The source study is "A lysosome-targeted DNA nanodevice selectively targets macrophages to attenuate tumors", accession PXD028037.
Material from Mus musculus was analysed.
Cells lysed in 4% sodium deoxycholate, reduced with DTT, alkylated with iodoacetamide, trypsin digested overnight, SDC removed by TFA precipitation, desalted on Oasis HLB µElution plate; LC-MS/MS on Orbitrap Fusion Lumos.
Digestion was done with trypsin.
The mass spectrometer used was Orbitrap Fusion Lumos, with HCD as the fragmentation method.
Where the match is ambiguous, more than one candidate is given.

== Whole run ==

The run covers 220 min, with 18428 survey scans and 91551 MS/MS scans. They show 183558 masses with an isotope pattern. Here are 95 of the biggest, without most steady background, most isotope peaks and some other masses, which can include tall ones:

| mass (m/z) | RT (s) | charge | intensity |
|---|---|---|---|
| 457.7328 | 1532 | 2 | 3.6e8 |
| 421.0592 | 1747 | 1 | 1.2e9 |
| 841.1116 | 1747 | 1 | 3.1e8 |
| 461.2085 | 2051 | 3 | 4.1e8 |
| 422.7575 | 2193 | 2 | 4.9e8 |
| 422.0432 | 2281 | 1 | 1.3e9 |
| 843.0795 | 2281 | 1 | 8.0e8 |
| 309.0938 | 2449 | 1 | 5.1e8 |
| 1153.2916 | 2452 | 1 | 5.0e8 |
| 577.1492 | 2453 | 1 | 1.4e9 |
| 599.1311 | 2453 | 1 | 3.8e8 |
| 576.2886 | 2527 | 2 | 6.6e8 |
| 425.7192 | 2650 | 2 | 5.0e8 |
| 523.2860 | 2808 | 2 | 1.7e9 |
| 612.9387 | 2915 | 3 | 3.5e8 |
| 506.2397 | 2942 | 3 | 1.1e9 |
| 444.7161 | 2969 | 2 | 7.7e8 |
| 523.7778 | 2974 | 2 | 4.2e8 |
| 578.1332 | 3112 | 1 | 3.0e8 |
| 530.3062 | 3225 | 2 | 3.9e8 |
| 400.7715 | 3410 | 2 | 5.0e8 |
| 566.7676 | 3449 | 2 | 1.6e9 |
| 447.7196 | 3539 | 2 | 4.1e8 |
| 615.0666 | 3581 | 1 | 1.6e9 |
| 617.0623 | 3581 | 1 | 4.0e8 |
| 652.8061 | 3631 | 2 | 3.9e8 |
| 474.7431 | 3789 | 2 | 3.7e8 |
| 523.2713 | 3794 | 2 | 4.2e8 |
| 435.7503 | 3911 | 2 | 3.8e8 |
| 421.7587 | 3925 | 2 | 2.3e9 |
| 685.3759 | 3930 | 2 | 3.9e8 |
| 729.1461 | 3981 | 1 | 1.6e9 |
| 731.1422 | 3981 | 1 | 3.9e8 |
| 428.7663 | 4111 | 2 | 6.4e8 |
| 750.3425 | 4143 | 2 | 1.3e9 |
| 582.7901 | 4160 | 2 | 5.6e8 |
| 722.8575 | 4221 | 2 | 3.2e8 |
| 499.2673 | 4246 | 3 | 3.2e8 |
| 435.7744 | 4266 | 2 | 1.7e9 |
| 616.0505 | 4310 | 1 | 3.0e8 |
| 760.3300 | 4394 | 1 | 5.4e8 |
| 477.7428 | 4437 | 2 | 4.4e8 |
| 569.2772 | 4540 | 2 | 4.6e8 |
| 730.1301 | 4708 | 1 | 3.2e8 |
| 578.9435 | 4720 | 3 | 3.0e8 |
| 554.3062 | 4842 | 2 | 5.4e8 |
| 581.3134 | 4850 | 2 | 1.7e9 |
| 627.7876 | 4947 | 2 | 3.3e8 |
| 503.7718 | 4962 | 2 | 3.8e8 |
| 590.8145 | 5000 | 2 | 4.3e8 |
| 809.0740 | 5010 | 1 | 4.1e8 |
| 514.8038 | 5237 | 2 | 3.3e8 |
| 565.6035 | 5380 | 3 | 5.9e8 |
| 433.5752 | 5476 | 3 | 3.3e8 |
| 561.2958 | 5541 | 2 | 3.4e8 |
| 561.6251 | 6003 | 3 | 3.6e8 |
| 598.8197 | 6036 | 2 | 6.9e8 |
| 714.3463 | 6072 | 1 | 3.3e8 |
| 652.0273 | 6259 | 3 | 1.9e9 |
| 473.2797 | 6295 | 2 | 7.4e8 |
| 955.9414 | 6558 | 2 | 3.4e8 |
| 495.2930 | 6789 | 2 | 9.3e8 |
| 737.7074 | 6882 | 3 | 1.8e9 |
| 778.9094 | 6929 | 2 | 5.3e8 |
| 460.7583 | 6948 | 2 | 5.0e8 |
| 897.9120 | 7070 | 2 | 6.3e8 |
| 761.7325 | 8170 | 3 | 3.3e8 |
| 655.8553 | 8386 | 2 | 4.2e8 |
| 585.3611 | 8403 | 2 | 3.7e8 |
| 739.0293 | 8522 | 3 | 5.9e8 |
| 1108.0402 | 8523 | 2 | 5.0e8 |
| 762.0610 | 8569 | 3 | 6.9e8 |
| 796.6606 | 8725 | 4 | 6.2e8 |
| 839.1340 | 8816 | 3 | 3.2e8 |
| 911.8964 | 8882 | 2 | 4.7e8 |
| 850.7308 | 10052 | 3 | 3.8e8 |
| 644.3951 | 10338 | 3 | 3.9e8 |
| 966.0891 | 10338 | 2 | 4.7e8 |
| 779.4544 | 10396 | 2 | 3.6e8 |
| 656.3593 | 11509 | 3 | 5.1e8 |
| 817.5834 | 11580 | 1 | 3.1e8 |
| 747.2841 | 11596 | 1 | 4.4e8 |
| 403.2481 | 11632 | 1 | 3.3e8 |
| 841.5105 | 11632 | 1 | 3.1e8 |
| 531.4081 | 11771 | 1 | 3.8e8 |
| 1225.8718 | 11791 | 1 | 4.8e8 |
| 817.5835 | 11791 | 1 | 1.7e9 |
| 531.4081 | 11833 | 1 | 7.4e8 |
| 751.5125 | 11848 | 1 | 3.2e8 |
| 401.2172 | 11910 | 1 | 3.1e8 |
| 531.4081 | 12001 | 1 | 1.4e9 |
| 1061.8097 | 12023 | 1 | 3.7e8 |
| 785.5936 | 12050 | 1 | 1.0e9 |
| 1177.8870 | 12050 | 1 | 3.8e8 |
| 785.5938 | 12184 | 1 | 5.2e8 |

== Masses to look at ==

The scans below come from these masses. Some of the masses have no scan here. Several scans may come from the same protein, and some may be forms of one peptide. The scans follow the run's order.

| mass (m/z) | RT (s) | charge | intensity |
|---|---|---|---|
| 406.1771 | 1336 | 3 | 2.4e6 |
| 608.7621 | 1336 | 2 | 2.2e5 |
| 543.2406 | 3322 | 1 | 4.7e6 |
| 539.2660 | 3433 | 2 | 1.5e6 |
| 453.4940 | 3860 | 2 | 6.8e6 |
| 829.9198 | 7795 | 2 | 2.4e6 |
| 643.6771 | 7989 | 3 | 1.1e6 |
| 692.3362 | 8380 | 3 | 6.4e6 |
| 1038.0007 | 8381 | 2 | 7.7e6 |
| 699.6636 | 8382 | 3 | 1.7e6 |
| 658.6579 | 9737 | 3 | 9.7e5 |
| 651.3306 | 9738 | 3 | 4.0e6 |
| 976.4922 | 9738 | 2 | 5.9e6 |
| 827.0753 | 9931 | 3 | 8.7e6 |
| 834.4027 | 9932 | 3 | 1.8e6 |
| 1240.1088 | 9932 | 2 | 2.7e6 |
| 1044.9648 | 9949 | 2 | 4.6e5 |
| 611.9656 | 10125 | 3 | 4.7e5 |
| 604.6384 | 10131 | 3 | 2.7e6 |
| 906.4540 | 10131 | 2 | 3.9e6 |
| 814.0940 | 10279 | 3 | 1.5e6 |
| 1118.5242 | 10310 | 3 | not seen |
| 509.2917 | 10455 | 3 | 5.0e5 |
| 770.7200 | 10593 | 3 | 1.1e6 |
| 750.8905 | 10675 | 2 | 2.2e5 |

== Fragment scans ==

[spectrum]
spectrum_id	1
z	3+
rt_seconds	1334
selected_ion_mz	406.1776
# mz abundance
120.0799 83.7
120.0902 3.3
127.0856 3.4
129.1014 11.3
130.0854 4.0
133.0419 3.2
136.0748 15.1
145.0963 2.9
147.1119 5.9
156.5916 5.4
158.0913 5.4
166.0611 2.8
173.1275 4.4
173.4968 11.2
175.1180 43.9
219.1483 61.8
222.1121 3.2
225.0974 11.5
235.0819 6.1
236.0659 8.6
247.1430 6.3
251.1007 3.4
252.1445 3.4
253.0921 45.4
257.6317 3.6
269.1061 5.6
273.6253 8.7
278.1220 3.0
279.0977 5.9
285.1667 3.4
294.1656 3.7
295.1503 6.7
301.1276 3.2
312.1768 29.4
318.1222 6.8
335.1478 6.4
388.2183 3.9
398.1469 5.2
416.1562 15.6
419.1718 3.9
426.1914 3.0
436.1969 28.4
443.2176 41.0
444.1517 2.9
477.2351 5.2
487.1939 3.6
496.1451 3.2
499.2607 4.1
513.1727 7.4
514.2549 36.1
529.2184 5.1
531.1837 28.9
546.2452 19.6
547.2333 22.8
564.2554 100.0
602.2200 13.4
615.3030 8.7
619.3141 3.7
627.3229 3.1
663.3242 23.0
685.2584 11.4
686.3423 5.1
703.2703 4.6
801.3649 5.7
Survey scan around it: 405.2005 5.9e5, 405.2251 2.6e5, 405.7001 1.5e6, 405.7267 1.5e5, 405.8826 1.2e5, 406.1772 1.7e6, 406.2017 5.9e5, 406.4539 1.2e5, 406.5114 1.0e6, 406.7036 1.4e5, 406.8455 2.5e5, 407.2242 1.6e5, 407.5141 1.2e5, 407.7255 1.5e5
Call: DHYDATAMHR
ID confidence: almost certain
Other candidates: none
Annotated peaks: 175.12 y1+; 312.18 y2+; 156.59 y2++; 443.22 y3+; 222.11 y3++; 514.25 y4+; 257.63 y4++; 615.30 y5+; 686.34 y6+; 801.36 y7+; 253.09 b2+; 416.16 b3+; 531.18 b4+; 602.22 b5+; 703.27 b6+; 158.09 y1-NH3+; 294.17 y2-H2O+; 295.15 y2-NH3+; 426.19 y3-NH3+; 235.08 b2-H2O+; 398.15 b3-H2O+; 513.17 b4-H2O+; 685.26 b6-H2O+; 225.10 a2+; 251.10 int YD-CO; 269.11 int MH; 279.10 int YD; 301.13 int HY; 487.19 int HYDA; 136.07 Y immonium

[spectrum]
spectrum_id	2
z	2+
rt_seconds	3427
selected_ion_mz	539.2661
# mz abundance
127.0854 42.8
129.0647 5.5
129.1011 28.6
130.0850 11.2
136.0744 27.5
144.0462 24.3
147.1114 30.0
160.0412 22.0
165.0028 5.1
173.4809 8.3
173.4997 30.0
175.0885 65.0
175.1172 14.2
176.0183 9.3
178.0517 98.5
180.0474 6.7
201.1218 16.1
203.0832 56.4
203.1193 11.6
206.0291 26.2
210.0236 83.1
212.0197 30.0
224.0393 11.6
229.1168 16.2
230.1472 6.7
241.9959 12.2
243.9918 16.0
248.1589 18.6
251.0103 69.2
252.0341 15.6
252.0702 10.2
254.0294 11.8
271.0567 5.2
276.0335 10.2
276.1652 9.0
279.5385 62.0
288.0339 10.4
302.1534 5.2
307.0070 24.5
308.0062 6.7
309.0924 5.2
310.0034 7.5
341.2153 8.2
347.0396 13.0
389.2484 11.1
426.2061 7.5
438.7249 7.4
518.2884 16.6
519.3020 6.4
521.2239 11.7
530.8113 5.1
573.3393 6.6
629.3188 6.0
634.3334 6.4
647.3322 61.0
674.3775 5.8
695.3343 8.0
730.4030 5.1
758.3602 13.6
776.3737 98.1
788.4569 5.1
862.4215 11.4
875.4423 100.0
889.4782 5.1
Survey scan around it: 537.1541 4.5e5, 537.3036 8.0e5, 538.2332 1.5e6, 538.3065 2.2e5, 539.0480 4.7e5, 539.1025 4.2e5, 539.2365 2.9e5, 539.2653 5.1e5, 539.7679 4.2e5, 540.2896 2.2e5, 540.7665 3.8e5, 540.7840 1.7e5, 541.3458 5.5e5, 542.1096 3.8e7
Call: AMVEEEITR
ID confidence: almost certain
Other candidates: none
Annotated peaks: 175.12 y1+; 276.17 y2+; 389.25 y3+; 518.29 y4+; 647.33 y5+; 776.37 y6+; 875.44 y7+; 203.08 b2+; 302.15 b3+; 629.32 y5-H2O+; 758.36 y6-H2O+; 175.09 a2+

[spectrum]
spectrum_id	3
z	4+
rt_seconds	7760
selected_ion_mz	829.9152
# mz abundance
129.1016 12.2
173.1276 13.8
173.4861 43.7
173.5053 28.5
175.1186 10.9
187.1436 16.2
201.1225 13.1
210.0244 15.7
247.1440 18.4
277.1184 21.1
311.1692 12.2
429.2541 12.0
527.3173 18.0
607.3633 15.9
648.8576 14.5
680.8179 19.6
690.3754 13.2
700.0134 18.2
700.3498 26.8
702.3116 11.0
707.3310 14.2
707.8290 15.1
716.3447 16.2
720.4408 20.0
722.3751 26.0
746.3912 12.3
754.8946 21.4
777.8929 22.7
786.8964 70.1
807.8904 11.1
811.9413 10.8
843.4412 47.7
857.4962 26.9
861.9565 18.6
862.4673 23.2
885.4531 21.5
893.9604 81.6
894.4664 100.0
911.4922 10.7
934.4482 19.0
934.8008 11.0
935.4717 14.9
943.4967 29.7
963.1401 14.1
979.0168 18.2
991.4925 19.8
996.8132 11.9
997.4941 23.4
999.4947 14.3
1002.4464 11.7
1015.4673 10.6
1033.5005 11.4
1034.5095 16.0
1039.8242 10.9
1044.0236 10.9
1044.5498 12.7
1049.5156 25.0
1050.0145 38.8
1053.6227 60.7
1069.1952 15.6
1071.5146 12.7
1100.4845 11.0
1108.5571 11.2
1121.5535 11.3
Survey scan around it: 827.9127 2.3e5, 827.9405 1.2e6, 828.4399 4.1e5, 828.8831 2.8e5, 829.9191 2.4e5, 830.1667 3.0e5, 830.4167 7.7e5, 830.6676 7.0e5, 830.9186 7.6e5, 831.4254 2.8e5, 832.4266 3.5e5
Call: LSQTSNVDKEEEAVTIEM[+15.9949]NEPVHLTFALR
ID confidence: almost certain
Other candidates: none
Annotated peaks: 175.12 y1+; 607.36 y5+; 720.44 y6+; 857.50 y7+; 429.25 y7++; 1053.62 y9+; 527.32 y9++; 648.86 y11++; 722.38 y12++; 786.90 y13++; 843.44 y14++; 893.96 y15++; 943.50 y16++; 979.02 y17++; 963.14 y25+++; 996.81 y26+++; 201.12 b2+; 680.82 b12++; 716.34 b13++; 690.38 y12-CH4SO++; 754.89 y13-CH4SO++; 777.89 y13-H2O++; 885.45 y15-NH3++; 911.49 y16-CH4SO++; 311.17 b3-H2O+; 707.33 b13-H2O++; 707.83 b13-NH3++; 807.89 b15-NH3++; 1002.45 b18-NH3++; 173.13 a2+; 894.47 y15++ 13C

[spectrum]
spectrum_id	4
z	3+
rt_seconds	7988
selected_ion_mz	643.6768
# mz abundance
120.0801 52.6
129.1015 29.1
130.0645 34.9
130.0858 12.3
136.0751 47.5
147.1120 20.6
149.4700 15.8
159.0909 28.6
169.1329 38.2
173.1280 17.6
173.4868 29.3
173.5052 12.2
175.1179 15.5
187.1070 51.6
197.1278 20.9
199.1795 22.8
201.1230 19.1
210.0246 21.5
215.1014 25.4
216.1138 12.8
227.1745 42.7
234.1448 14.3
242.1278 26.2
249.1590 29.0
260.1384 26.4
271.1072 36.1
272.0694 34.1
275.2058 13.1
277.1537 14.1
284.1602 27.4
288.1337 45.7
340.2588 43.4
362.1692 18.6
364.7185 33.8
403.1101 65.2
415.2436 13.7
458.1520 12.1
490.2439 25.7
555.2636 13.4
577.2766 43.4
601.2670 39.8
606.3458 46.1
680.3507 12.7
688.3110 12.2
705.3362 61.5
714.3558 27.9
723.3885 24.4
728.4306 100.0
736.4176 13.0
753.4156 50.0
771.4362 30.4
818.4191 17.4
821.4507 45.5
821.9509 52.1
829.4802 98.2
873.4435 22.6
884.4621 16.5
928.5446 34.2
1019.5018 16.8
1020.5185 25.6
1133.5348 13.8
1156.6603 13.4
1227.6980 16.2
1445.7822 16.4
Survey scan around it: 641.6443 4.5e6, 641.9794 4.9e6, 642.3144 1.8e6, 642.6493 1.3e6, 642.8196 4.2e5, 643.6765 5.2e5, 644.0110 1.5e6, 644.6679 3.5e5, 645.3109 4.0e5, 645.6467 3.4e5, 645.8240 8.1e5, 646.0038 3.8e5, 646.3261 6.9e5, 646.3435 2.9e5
Call: WTPVSMADLVTPEQVKK
ID confidence: almost certain
Other candidates: none
Annotated peaks: 147.11 y1+; 275.21 y2+; 728.43 y6+; 364.72 y6++; 829.48 y7+; 415.24 y7++; 928.54 y8+; 1156.66 y10+; 1227.70 y11+; 1445.78 y13+; 723.39 y13++; 821.45 y15++; 288.13 b2+; 129.10 y1-H2O+; 130.09 y1-NH3+; 260.14 a2+; 284.16 int PVS; 601.27 int PVSMAD; 159.09 W immonium; 821.95 y15++ 13C

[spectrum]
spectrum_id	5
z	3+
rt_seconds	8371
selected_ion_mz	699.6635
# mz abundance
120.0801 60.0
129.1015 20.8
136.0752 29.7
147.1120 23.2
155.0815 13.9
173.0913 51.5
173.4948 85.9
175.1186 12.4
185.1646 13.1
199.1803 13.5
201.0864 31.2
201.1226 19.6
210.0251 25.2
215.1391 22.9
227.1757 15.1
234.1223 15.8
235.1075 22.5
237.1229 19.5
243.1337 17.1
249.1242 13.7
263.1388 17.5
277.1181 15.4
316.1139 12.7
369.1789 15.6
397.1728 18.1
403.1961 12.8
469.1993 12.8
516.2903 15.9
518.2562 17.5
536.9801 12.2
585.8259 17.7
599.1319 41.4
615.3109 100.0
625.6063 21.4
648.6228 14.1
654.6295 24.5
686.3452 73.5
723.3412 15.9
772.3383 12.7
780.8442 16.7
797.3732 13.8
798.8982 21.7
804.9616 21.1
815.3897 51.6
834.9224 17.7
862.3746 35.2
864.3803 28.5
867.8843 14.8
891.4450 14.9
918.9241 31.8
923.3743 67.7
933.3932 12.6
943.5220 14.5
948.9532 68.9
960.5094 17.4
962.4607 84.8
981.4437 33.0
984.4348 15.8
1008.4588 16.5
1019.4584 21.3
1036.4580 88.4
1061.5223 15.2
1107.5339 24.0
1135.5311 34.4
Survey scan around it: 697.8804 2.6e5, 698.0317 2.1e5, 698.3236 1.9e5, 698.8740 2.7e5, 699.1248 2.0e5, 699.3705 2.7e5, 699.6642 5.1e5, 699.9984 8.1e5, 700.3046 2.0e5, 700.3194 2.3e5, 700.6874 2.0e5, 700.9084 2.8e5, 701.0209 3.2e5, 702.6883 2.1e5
Call: AEDNADTLALVFEAPNQEK, carrying a sodium ion in place of a proton (+21.982 Da) at an undetermined site
ID confidence: highly likely
Other candidates: none
Annotated peaks: 147.11 y1+; 518.26 y4+; 615.31 y5+; 686.35 y6+; 815.39 y7+; 962.46 y8+; 1061.52 y9+; 798.90 y14++; 891.45 y16++; 948.95 y17++; 201.09 b2+; 316.11 b3+; 923.37 b9+; 1036.46 b10+; 1135.53 b11+; 129.10 y1-H2O+; 797.37 y7-H2O+; 173.09 a2+; 1008.46 a10+; 1107.53 a11+; 215.14 int TL; 249.12 int FE-CO; 277.12 int FE; 120.08 F immonium

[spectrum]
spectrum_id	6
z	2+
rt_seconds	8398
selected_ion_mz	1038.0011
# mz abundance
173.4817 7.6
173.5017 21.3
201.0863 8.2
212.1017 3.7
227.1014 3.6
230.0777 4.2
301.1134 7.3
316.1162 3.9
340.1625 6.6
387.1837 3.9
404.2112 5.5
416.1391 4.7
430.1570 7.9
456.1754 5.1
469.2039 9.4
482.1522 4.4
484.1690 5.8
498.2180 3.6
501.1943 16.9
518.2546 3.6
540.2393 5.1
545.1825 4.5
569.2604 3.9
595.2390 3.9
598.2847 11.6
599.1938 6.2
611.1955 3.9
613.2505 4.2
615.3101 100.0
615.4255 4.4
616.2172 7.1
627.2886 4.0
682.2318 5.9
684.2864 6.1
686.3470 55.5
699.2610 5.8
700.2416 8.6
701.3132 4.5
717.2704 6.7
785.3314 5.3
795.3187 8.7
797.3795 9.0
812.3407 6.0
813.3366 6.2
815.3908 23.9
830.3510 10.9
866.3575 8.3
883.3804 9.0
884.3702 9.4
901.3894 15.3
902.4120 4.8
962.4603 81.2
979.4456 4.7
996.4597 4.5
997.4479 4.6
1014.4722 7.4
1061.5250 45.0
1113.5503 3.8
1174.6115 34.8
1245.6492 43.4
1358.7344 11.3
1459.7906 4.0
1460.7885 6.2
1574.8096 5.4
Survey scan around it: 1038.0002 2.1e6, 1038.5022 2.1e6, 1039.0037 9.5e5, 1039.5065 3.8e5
Against scan 5, this peptide measures about 21.98 Da lighter. Recurring here: that scan's b2+, b3+, y4+, y5+, y6+, y7+, y8+ and y9+. Moved by the same mass: scan 5's b9+ to 901.39, b10+ to 1014.47, b11+ to 1113.55.
Call: AEDNADTLALVFEAPNQEK
ID confidence: almost certain
Other candidates: none
Annotated peaks: 404.21 y3+; 518.25 y4+; 615.31 y5+; 686.35 y6+; 815.39 y7+; 962.46 y8+; 1061.53 y9+; 1174.61 y10+; 1245.65 y11+; 1358.73 y12+; 1459.79 y13+; 1574.81 y14+; 201.09 b2+; 316.12 b3+; 430.16 b4+; 501.19 b5+; 616.22 b6+; 717.27 b7+; 830.35 b8+; 901.39 b9+; 1014.47 b10+; 1113.55 b11+; 387.18 y3-NH3+; 598.28 y5-NH3+; 797.38 y7-H2O+; 484.17 b5-NH3+; 599.19 b6-NH3+; 699.26 b7-H2O+; 700.24 b7-NH3+; 812.34 b8-H2O+; 813.34 b8-NH3+; 883.38 b9-H2O+; 884.37 b9-NH3+; 996.46 b10-H2O+; 997.45 b10-NH3+; 212.10 int PN; 230.08 int DN; 301.11 int DNA; 340.16 int PNQ; 416.14 int DNAD; 469.20 int PNQE; 1460.79 y13+ 13C

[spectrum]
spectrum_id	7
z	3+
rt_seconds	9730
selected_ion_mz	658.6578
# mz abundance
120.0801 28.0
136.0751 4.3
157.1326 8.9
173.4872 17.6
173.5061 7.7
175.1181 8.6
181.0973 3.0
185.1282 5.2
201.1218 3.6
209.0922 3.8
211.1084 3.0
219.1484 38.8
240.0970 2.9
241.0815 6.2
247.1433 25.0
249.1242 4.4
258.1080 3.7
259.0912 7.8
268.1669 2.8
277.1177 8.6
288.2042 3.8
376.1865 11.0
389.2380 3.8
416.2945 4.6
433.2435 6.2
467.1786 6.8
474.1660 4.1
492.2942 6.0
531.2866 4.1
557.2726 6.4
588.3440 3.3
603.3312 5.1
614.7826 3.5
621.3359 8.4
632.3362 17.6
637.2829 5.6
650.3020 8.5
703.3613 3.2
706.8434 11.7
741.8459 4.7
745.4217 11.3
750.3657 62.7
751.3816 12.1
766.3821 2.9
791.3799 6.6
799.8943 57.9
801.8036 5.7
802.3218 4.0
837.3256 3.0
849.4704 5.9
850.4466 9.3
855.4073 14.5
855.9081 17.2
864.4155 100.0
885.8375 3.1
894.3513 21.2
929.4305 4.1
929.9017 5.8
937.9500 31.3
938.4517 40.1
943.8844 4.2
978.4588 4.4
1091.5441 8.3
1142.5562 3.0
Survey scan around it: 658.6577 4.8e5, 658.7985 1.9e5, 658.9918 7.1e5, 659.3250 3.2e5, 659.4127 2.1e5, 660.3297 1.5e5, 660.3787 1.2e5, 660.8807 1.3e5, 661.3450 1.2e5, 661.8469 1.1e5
Call: VFEVSLADLQNDEVAFR with a sodium ion in place of a proton (+21.982 Da); the site is not settled
ID confidence: highly likely
Other candidates: none
Annotated peaks: 175.12 y1+; 492.29 y4+; 621.34 y5+; 978.46 y8+; 1091.54 y9+; 614.78 y10++; 650.30 y11++; 706.84 y12++; 750.37 y13++; 799.89 y14++; 864.42 y15++; 937.95 y16++; 247.14 b2+; 376.19 b3+; 603.33 y5-H2O+; 741.85 y13-NH3++; 791.38 y14-NH3++; 855.41 y15-H2O++; 855.91 y15-NH3++; 929.43 y16-NH3++; 219.15 a2+; 157.13 int LA-CO; 185.13 int LA; 201.12 int SL; 249.12 int FE-CO; 277.12 int FE; 120.08 F immonium; 938.45 y16++ 13C

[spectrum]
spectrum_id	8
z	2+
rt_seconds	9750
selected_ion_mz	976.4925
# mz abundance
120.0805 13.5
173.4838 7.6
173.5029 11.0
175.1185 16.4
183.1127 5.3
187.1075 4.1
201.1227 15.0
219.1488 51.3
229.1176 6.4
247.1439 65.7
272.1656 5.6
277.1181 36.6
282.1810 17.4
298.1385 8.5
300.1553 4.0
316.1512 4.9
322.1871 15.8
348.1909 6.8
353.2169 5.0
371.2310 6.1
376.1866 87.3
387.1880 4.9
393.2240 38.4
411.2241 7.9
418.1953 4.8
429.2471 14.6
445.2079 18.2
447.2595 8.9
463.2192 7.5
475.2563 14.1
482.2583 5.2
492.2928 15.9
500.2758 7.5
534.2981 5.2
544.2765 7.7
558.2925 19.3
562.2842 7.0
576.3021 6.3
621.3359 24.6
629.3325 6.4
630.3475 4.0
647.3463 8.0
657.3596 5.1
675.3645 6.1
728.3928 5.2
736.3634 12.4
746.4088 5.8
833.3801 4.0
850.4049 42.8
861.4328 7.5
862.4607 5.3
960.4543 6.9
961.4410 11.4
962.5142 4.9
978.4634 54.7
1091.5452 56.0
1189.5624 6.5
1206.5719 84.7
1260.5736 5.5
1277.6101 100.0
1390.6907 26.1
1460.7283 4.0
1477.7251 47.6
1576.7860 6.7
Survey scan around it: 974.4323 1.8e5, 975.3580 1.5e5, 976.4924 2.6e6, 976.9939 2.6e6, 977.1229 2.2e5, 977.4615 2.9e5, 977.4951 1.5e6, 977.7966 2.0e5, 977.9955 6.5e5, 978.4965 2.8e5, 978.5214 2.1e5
Compared with scan 7, the neutral mass is about 21.98 Da lighter. The peaks in common include that scan's b2+, b3+, y1+, y4+, y5+, y8+ and y9+.
Call: VFEVSLADLQNDEVAFR
ID confidence: almost certain
Other candidates: none
Annotated peaks: 175.12 y1+; 322.19 y2+; 393.22 y3+; 492.29 y4+; 621.34 y5+; 736.36 y6+; 850.40 y7+; 978.46 y8+; 1091.55 y9+; 1206.57 y10+; 1277.61 y11+; 1390.69 y12+; 1477.73 y13+; 1576.79 y14+; 247.14 b2+; 376.19 b3+; 475.26 b4+; 562.28 b5+; 675.36 b6+; 746.41 b7+; 861.43 b8+; 833.38 y7-NH3+; 960.45 y8-H2O+; 961.44 y8-NH3+; 1260.57 y11-NH3+; 544.28 b5-H2O+; 657.36 b6-H2O+; 728.39 b7-H2O+; 219.15 a2+; 348.19 a3+; 447.26 a4+; 183.11 int SL-H2O; 187.11 int VS; 201.12 int SL; 229.12 int EV; 277.12 int FE; 298.14 int EVS-H2O; 300.16 int LAD; 316.15 int EVS; 371.23 int VSLA; 387.19 int SLAD; 463.22 int FEVS; 120.08 F immonium

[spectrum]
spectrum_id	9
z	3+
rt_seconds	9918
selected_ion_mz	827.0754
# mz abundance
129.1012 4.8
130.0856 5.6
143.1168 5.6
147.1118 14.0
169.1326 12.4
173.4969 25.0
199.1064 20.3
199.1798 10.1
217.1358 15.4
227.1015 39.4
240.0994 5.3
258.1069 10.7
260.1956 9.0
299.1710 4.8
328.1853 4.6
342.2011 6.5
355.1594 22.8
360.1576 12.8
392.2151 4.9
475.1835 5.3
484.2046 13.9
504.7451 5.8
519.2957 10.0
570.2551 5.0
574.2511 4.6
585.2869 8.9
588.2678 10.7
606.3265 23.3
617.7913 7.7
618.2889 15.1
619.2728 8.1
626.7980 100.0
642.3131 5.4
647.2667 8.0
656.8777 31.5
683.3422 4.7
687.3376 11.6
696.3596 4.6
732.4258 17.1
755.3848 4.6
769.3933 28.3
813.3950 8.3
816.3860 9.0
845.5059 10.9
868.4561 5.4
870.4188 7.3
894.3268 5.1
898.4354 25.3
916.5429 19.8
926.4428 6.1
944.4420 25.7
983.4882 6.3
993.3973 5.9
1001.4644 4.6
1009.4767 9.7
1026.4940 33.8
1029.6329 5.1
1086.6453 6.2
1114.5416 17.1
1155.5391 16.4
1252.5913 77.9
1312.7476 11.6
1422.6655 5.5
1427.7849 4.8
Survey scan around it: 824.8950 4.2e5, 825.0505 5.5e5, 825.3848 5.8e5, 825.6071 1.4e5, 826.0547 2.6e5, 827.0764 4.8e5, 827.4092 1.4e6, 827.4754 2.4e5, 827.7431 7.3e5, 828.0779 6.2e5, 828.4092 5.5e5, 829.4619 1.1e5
Call: LMDLDVEQLGIPEQEYSC[+57.0215]VIK
ID confidence: almost certain
Other candidates: none
Annotated peaks: 147.11 y1+; 260.20 y2+; 519.30 y4+; 606.33 y5+; 769.39 y6+; 898.44 y7+; 1026.49 y8+; 1155.54 y9+; 1252.59 y10+; 626.80 y10++; 683.34 y11++; 360.16 b3+; 588.27 b5+; 687.34 b6+; 816.39 b7+; 944.44 b8+; 1114.54 b10+; 129.10 y1-H2O+; 130.09 y1-NH3+; 1009.48 y8-NH3+; 504.75 y8-H2O++; 617.79 y10-H2O++; 618.29 y10-NH3++; 570.26 b5-H2O+; 926.44 b8-H2O+; 217.14 a2+; 199.11 int PE-CO; 227.10 int PE; 240.10 int EQ-H2O; 258.11 int EQ; 299.17 int QLG; 328.19 int LDV; 355.16 int PEQ; 475.18 int MDLD; 484.20 int PEQE; 647.27 int PEQEY
Further peaks fit a co-eluting peptide: ILDPEGLALGAVIASSK, charge 2, m/z 827.48; its peaks: 342.20 b3+; 392.22 y4+; 732.43 y8+; 845.51 y9+; 916.54 y10+; 1029.63 y11+; 1086.65 y12+; 1312.75 y14+

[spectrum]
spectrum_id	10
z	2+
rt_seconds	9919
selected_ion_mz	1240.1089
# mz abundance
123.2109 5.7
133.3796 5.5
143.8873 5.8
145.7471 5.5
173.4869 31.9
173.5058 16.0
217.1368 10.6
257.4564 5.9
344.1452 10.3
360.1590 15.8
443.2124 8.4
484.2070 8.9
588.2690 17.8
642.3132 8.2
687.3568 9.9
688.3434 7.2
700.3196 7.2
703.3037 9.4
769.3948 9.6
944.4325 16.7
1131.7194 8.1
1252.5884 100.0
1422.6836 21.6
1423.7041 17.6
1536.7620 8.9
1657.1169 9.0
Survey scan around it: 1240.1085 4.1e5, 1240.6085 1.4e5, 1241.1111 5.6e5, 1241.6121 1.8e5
Same neutral mass as scan 9, at another charge and at about the same time. Recurring here: that scan's b3+, b5+, b8+, y6+ and y10+.
Call: LMDLDVEQLGIPEQEYSC[+57.0215]VIK
ID confidence: highly likely
Other candidates: none
Annotated peaks: 769.39 y6+; 1252.59 y10+; 1422.68 y12+; 360.16 b3+; 588.27 b5+; 944.43 b8+; 217.14 a2+; 344.15 int DLD; 443.21 int DLDV; 484.21 int PEQE

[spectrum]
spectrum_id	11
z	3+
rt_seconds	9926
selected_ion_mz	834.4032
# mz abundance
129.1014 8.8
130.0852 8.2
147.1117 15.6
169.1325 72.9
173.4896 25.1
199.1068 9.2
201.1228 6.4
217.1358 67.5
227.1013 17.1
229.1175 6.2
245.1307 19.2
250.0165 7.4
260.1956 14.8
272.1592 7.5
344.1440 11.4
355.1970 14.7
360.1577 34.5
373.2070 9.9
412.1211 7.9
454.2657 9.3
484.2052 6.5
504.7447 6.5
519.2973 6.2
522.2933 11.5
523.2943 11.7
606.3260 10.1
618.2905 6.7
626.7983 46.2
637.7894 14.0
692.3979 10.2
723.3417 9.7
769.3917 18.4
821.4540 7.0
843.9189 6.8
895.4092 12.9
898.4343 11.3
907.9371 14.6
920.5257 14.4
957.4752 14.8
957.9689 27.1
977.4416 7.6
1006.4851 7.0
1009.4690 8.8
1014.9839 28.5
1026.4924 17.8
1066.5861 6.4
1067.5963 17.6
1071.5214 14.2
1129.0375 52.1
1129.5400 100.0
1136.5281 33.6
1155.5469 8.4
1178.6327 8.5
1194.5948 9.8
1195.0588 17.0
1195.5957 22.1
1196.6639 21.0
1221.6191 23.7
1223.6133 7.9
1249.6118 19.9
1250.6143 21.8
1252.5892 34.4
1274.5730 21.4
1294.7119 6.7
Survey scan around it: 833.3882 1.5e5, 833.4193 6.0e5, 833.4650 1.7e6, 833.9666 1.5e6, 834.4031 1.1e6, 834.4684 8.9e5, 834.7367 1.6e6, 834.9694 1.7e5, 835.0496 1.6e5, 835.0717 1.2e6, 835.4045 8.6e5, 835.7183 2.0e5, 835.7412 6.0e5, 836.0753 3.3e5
Against scan 9, the neutral mass is about 21.98 Da heavier. Shared peaks include scan 9's y4+, y5+, y6+, y7+, y8+, y9+, y10+ and y10++. Moved by the same mass: scan 9's b10+ to 1136.53.
Call: LMDLDVEQLGIPEQEYSC[+57.0215]VIK with a sodium ion in place of a proton (+21.982 Da) (unlocalised)
ID confidence: highly likely
Other candidates: none
Annotated peaks: 147.11 y1+; 260.20 y2+; 519.30 y4+; 606.33 y5+; 769.39 y6+; 898.43 y7+; 1026.49 y8+; 1155.55 y9+; 1252.59 y10+; 626.80 y10++; 907.94 y15++; 957.48 y16++; 1014.98 y17++; 1071.52 y18++; 1129.04 y19++; 245.13 b2+; 360.16 b3+; 1136.53 b10+; 1249.61 b11+; 129.10 y1-H2O+; 130.09 y1-NH3+; 1009.47 y8-NH3+; 504.74 y8-H2O++; 618.29 y10-NH3++; 217.14 a2+; 1221.62 a11+; 199.11 int PE-CO; 201.12 int DL-CO; 227.10 int PE; 229.12 int DL; 344.14 int DLD; 484.21 int PEQE; 957.97 y16++ 13C; 1129.54 y19++ 13C; 1250.61 b11+ 13C

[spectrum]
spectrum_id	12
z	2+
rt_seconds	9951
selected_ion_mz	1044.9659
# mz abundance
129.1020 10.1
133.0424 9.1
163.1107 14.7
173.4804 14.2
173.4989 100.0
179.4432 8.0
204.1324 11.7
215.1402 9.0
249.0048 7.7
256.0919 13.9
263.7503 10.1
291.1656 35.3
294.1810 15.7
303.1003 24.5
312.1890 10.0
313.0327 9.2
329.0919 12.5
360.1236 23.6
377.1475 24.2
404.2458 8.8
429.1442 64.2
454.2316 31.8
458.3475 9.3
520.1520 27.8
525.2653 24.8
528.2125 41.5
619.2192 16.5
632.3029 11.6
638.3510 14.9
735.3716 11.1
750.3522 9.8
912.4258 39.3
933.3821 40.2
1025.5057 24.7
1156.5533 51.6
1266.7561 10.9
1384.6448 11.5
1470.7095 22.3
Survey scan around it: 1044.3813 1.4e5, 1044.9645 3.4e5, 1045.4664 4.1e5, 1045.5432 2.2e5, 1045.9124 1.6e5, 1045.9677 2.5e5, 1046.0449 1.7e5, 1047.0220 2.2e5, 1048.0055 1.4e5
Call: [+42.0106]-MEGC[+57.0215]VSNIMIC[+57.0215]NLAYSGK
ID confidence: almost certain
Other candidates: none
Annotated peaks: 204.13 y2+; 291.17 y3+; 454.23 y4+; 525.27 y5+; 638.35 y6+; 912.43 y8+; 1025.51 y9+; 1156.55 y10+; 1470.71 y13+; 303.10 b2+; 360.12 b3+; 520.15 b4+; 619.22 b5+; 933.38 b8+; 129.10 y1-H2O+; 735.37 y7-NH3+; 133.04 C(cam) immonium

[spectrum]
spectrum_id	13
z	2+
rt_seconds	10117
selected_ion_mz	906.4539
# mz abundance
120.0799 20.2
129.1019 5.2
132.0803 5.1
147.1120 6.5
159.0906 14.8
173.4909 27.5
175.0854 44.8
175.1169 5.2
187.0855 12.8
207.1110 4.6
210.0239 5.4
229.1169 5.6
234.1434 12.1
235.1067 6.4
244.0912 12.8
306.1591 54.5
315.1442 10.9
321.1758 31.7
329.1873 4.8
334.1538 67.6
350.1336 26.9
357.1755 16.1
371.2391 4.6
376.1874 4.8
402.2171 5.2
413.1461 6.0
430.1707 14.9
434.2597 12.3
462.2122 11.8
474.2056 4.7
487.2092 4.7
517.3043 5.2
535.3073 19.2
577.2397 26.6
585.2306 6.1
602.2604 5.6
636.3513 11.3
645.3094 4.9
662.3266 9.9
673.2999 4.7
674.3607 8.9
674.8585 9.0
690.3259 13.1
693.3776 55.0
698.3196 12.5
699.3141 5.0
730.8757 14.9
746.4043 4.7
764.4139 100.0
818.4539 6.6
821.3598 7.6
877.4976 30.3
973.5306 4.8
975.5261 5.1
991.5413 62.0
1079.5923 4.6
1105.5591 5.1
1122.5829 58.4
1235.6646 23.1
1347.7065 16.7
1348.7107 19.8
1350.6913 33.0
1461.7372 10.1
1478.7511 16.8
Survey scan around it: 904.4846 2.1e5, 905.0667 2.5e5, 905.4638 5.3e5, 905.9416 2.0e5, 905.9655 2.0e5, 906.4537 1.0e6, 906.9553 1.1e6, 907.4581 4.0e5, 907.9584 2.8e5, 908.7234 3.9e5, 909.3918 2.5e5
Call: FWQDLMNIAGTTLSSK
ID confidence: almost certain
Other candidates: none
Annotated peaks: 147.11 y1+; 234.14 y2+; 321.18 y3+; 434.26 y4+; 535.31 y5+; 636.35 y6+; 693.38 y7+; 764.41 y8+; 877.50 y9+; 991.54 y10+; 1122.58 y11+; 1235.66 y12+; 1350.69 y13+; 1478.75 y14+; 334.15 b2+; 462.21 b3+; 577.24 b4+; 690.33 b5+; 821.36 b6+; 129.10 y1-H2O+; 746.40 y8-H2O+; 973.53 y10-H2O+; 1105.56 y11-NH3+; 730.88 y14-H2O++; 673.30 b5-NH3+; 306.16 a2+; 662.33 a5+; 229.12 int DL; 244.09 int QD; 315.14 int WQ; 357.18 int QDL; 430.17 int WQD; 120.08 F immonium; 159.09 W immonium

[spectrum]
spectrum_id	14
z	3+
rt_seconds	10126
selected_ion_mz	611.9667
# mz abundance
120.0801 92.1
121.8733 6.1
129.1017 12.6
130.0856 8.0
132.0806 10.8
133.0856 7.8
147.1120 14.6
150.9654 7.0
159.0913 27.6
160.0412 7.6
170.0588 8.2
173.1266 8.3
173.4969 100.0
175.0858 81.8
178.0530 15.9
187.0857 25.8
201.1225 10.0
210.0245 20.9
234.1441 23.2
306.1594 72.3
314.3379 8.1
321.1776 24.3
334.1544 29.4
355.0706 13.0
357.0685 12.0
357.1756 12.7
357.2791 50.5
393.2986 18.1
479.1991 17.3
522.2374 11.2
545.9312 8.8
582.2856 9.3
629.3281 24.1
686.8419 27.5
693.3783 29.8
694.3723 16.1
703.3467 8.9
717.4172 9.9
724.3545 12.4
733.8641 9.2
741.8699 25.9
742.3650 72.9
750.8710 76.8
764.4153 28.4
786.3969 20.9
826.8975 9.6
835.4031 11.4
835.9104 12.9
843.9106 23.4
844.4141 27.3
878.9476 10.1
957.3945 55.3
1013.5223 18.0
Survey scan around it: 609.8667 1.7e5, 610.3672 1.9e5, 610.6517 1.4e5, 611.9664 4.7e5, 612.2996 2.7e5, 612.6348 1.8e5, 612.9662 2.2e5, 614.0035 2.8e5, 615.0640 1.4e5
Call: unknown

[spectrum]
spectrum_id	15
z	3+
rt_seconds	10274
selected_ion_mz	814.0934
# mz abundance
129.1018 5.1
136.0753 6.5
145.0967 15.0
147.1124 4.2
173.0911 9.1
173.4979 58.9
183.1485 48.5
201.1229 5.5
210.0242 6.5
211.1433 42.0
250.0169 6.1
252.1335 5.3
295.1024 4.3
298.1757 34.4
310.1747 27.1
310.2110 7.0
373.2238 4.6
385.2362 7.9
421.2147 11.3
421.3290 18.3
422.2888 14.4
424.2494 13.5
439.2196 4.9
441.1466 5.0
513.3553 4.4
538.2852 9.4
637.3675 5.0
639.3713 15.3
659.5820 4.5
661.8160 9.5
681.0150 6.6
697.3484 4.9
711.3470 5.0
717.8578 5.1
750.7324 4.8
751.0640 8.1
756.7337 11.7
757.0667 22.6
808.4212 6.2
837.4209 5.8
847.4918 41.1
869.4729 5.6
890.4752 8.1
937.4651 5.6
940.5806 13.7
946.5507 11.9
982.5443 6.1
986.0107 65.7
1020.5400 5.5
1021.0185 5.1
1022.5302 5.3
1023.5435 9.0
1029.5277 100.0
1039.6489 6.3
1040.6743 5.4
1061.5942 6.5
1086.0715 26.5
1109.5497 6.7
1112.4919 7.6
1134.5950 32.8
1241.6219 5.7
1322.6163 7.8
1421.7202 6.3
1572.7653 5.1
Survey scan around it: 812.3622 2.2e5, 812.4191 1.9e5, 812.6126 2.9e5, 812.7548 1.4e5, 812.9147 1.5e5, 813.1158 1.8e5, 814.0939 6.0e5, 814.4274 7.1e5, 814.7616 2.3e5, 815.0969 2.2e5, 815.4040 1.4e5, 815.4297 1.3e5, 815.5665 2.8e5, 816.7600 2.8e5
Call: ATPLSPTVTLSMSADVPLVVEYK with a sodium ion in place of a proton (+21.982 Da); the site is not settled
ID confidence: highly likely
Other candidates: none
Annotated peaks: 147.11 y1+; 310.17 y2+; 439.22 y3+; 538.29 y4+; 637.37 y5+; 847.49 y7+; 424.25 y7++; 946.55 y8+; 1241.62 y11+; 1572.77 y14+; 837.42 y15++; 937.47 y17++; 986.01 y18++; 1029.53 y19++; 1086.07 y20++; 1134.60 y21++; 756.73 y21+++; 173.09 b2+; 129.10 y1-H2O+; 421.21 y3-H2O+; 1020.54 y19-H2O++; 1021.02 y19-NH3++; 252.13 b3-H2O+; 145.10 a2+; 808.42 precursor-NH3+++; 183.15 int PL-CO; 201.12 int LS; 211.14 int PL; 298.18 int PLS; 310.21 int VPL; 136.08 Y immonium; 757.07 y21+++ 13C

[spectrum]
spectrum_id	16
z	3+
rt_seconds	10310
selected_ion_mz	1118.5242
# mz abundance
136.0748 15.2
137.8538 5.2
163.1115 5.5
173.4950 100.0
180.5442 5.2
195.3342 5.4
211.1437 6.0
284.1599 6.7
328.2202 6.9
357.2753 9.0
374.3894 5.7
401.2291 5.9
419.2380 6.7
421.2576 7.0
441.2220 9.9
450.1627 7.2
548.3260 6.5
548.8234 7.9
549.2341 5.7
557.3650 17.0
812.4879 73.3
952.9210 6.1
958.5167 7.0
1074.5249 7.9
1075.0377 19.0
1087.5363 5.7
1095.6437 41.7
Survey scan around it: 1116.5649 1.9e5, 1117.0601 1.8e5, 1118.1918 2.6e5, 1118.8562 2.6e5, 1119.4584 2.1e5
Call: no confident match

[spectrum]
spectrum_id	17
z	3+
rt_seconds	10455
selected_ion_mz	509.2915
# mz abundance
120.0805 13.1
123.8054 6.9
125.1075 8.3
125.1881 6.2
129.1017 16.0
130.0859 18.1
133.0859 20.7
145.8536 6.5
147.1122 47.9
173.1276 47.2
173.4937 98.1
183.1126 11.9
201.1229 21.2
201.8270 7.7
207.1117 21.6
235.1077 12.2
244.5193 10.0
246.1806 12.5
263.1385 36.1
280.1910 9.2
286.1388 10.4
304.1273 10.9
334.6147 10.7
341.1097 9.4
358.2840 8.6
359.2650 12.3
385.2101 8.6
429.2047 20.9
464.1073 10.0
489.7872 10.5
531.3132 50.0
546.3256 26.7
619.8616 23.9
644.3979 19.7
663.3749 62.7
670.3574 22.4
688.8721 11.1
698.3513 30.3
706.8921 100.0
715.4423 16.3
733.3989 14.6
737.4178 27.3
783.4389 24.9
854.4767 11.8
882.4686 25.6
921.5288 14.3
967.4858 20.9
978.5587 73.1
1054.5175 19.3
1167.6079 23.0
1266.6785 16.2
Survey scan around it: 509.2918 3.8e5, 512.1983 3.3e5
Call: no reliable match

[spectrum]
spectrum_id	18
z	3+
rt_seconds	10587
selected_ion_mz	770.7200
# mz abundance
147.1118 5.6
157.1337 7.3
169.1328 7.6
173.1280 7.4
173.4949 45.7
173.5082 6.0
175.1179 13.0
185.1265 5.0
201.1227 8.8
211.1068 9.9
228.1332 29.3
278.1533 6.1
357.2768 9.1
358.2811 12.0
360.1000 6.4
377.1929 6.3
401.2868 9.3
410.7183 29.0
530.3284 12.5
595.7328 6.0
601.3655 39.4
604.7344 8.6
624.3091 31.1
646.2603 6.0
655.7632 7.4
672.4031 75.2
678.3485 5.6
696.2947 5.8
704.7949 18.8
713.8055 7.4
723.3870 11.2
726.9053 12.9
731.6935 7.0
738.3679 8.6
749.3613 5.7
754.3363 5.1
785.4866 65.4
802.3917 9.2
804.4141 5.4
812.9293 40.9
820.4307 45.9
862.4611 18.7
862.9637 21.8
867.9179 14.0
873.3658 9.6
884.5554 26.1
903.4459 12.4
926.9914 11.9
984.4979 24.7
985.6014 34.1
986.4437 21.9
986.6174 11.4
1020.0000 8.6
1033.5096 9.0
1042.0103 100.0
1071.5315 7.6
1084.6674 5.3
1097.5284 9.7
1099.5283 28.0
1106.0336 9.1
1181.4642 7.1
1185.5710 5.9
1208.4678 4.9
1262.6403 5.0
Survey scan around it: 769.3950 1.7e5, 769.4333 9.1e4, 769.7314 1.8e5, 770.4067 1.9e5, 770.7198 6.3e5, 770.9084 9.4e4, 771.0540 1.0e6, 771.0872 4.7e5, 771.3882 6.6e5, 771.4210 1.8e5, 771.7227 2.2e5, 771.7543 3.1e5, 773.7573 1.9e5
Call: VQDDEVGDGTTSVTVLAAELLR and a sodium ion in place of a proton (+21.982 Da), position not fixed by the fragments
ID confidence: highly likely
Other candidates: none
Annotated peaks: 175.12 y1+; 401.29 y3+; 530.33 y4+; 601.37 y5+; 672.40 y6+; 785.49 y7+; 884.56 y8+; 985.60 y9+; 1084.67 y10+; 812.93 y16++; 862.46 y17++; 926.99 y18++; 984.50 y19++; 1042.01 y20++; 1106.03 y21++; 228.13 b2+; 804.41 y16-NH3++; 1097.53 y21-NH3++; 211.11 b2-NH3+; 1208.47 b12-H2O+; 157.13 int LA-CO; 173.13 int VT-CO; 185.13 int LA; 201.12 int VT; 360.10 int DDE; 862.96 y17++ 13C

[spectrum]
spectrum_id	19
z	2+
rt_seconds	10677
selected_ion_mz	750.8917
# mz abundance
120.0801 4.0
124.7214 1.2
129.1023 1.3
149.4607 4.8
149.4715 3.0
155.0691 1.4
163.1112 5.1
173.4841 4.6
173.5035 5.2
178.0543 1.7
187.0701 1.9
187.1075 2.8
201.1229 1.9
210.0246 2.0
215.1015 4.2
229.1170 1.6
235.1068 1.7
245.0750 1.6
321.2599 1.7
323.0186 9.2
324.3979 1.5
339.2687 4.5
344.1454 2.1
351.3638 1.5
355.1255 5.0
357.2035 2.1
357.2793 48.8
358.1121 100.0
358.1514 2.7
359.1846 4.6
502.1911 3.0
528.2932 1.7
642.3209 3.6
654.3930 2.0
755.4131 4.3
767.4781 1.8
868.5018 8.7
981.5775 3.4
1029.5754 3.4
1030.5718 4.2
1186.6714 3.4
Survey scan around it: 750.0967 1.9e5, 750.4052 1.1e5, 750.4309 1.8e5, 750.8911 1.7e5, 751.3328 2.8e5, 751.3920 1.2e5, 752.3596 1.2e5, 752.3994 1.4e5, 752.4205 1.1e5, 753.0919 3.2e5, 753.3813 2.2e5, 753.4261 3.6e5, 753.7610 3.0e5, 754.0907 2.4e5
Call: EGADFILLNFSFK
ID confidence: highly likely
Other candidates: none
Annotated peaks: 642.32 y5+; 755.41 y6+; 868.50 y7+; 981.58 y8+; 187.07 b2+; 129.10 y1-H2O+; 355.13 b4-H2O+; 502.19 b5-H2O+; 120.08 F immonium

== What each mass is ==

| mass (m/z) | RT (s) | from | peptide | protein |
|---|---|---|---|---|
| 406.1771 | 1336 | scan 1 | DHYDATAMHR | Psmd10 |
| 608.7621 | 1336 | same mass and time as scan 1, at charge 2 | DHYDATAMHR | Psmd10 |
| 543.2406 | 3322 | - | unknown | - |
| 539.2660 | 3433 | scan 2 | AMVEEEITR | Gak |
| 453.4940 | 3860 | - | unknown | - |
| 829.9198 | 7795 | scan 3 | LSQTSNVDKEEEAVTIEM[+15.9949]NEPVHLTFALR | Pcna |
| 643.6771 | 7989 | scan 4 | WTPVSMADLVTPEQVKK | Gak |
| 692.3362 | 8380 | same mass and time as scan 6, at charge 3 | AEDNADTLALVFEAPNQEK | Pcna |
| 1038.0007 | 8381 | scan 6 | AEDNADTLALVFEAPNQEK | Pcna |
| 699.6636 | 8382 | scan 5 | AEDNADTLALVFEAPNQEK and a sodium ion in place of a proton (+21.982 Da), position not fixed by the fragments | Pcna |
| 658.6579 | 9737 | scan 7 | VFEVSLADLQNDEVAFR with a sodium ion in place of a proton (+21.982 Da); the site is not settled | Rps3a |
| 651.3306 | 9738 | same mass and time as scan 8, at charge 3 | VFEVSLADLQNDEVAFR | Rps3a |
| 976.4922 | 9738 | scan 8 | VFEVSLADLQNDEVAFR | Rps3a |
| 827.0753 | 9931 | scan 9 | LMDLDVEQLGIPEQEYSC[+57.0215]VIK | Pcna |
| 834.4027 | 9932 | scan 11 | LMDLDVEQLGIPEQEYSC[+57.0215]VIK + a sodium ion in place of a proton (+21.982 Da) (site open) | Pcna |
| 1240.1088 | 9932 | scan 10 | LMDLDVEQLGIPEQEYSC[+57.0215]VIK | Pcna |
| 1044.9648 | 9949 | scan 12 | [+42.0106]-MEGC[+57.0215]VSNIMIC[+57.0215]NLAYSGK | Psmd10 |
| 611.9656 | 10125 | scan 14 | unknown | - |
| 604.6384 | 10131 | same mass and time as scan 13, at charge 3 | FWQDLMNIAGTTLSSK | Cct2 |
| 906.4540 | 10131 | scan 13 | FWQDLMNIAGTTLSSK | Cct2 |
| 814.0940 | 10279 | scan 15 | ATPLSPTVTLSMSADVPLVVEYK and a sodium ion in place of a proton (+21.982 Da), position not fixed by the fragments | Pcna |
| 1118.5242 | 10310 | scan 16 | unknown | - |
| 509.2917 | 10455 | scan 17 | unknown | - |
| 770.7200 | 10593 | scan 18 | VQDDEVGDGTTSVTVLAAELLR with a sodium ion in place of a proton (+21.982 Da) (unlocalised) | Cct2 |
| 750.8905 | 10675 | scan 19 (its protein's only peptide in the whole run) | EGADFILLNFSFK | Ube2q1 (rests on one peptide) |

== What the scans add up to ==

- Scans 1 and 12: 2 peptides of 26S proteasome non-ATPase regulatory subunit 10 (Psmd10, Q9Z2X2). These scans cover residues 1-18 and 136-145 of its 231 residues.
- Scans 2 and 4: 2 peptides of Cyclin-G-associated kinase (Gak, Q99KY4). These scans cover residues 212-220 and 1243-1259 of its 1305 residues.
- Scans 3, 5, 6, 9, 10, 11 and 15: 4 peptides of Proliferating cell nuclear antigen (Pcna, P17918). These scans cover residues 92-110, 118-138, 182-210 and 218-240 of its 261 residues.
- Scans 13 and 18: 2 peptides of T-complex protein 1 subunit beta (Cct2, P80314). These scans cover residues 90-111 and 155-170 of its 535 residues.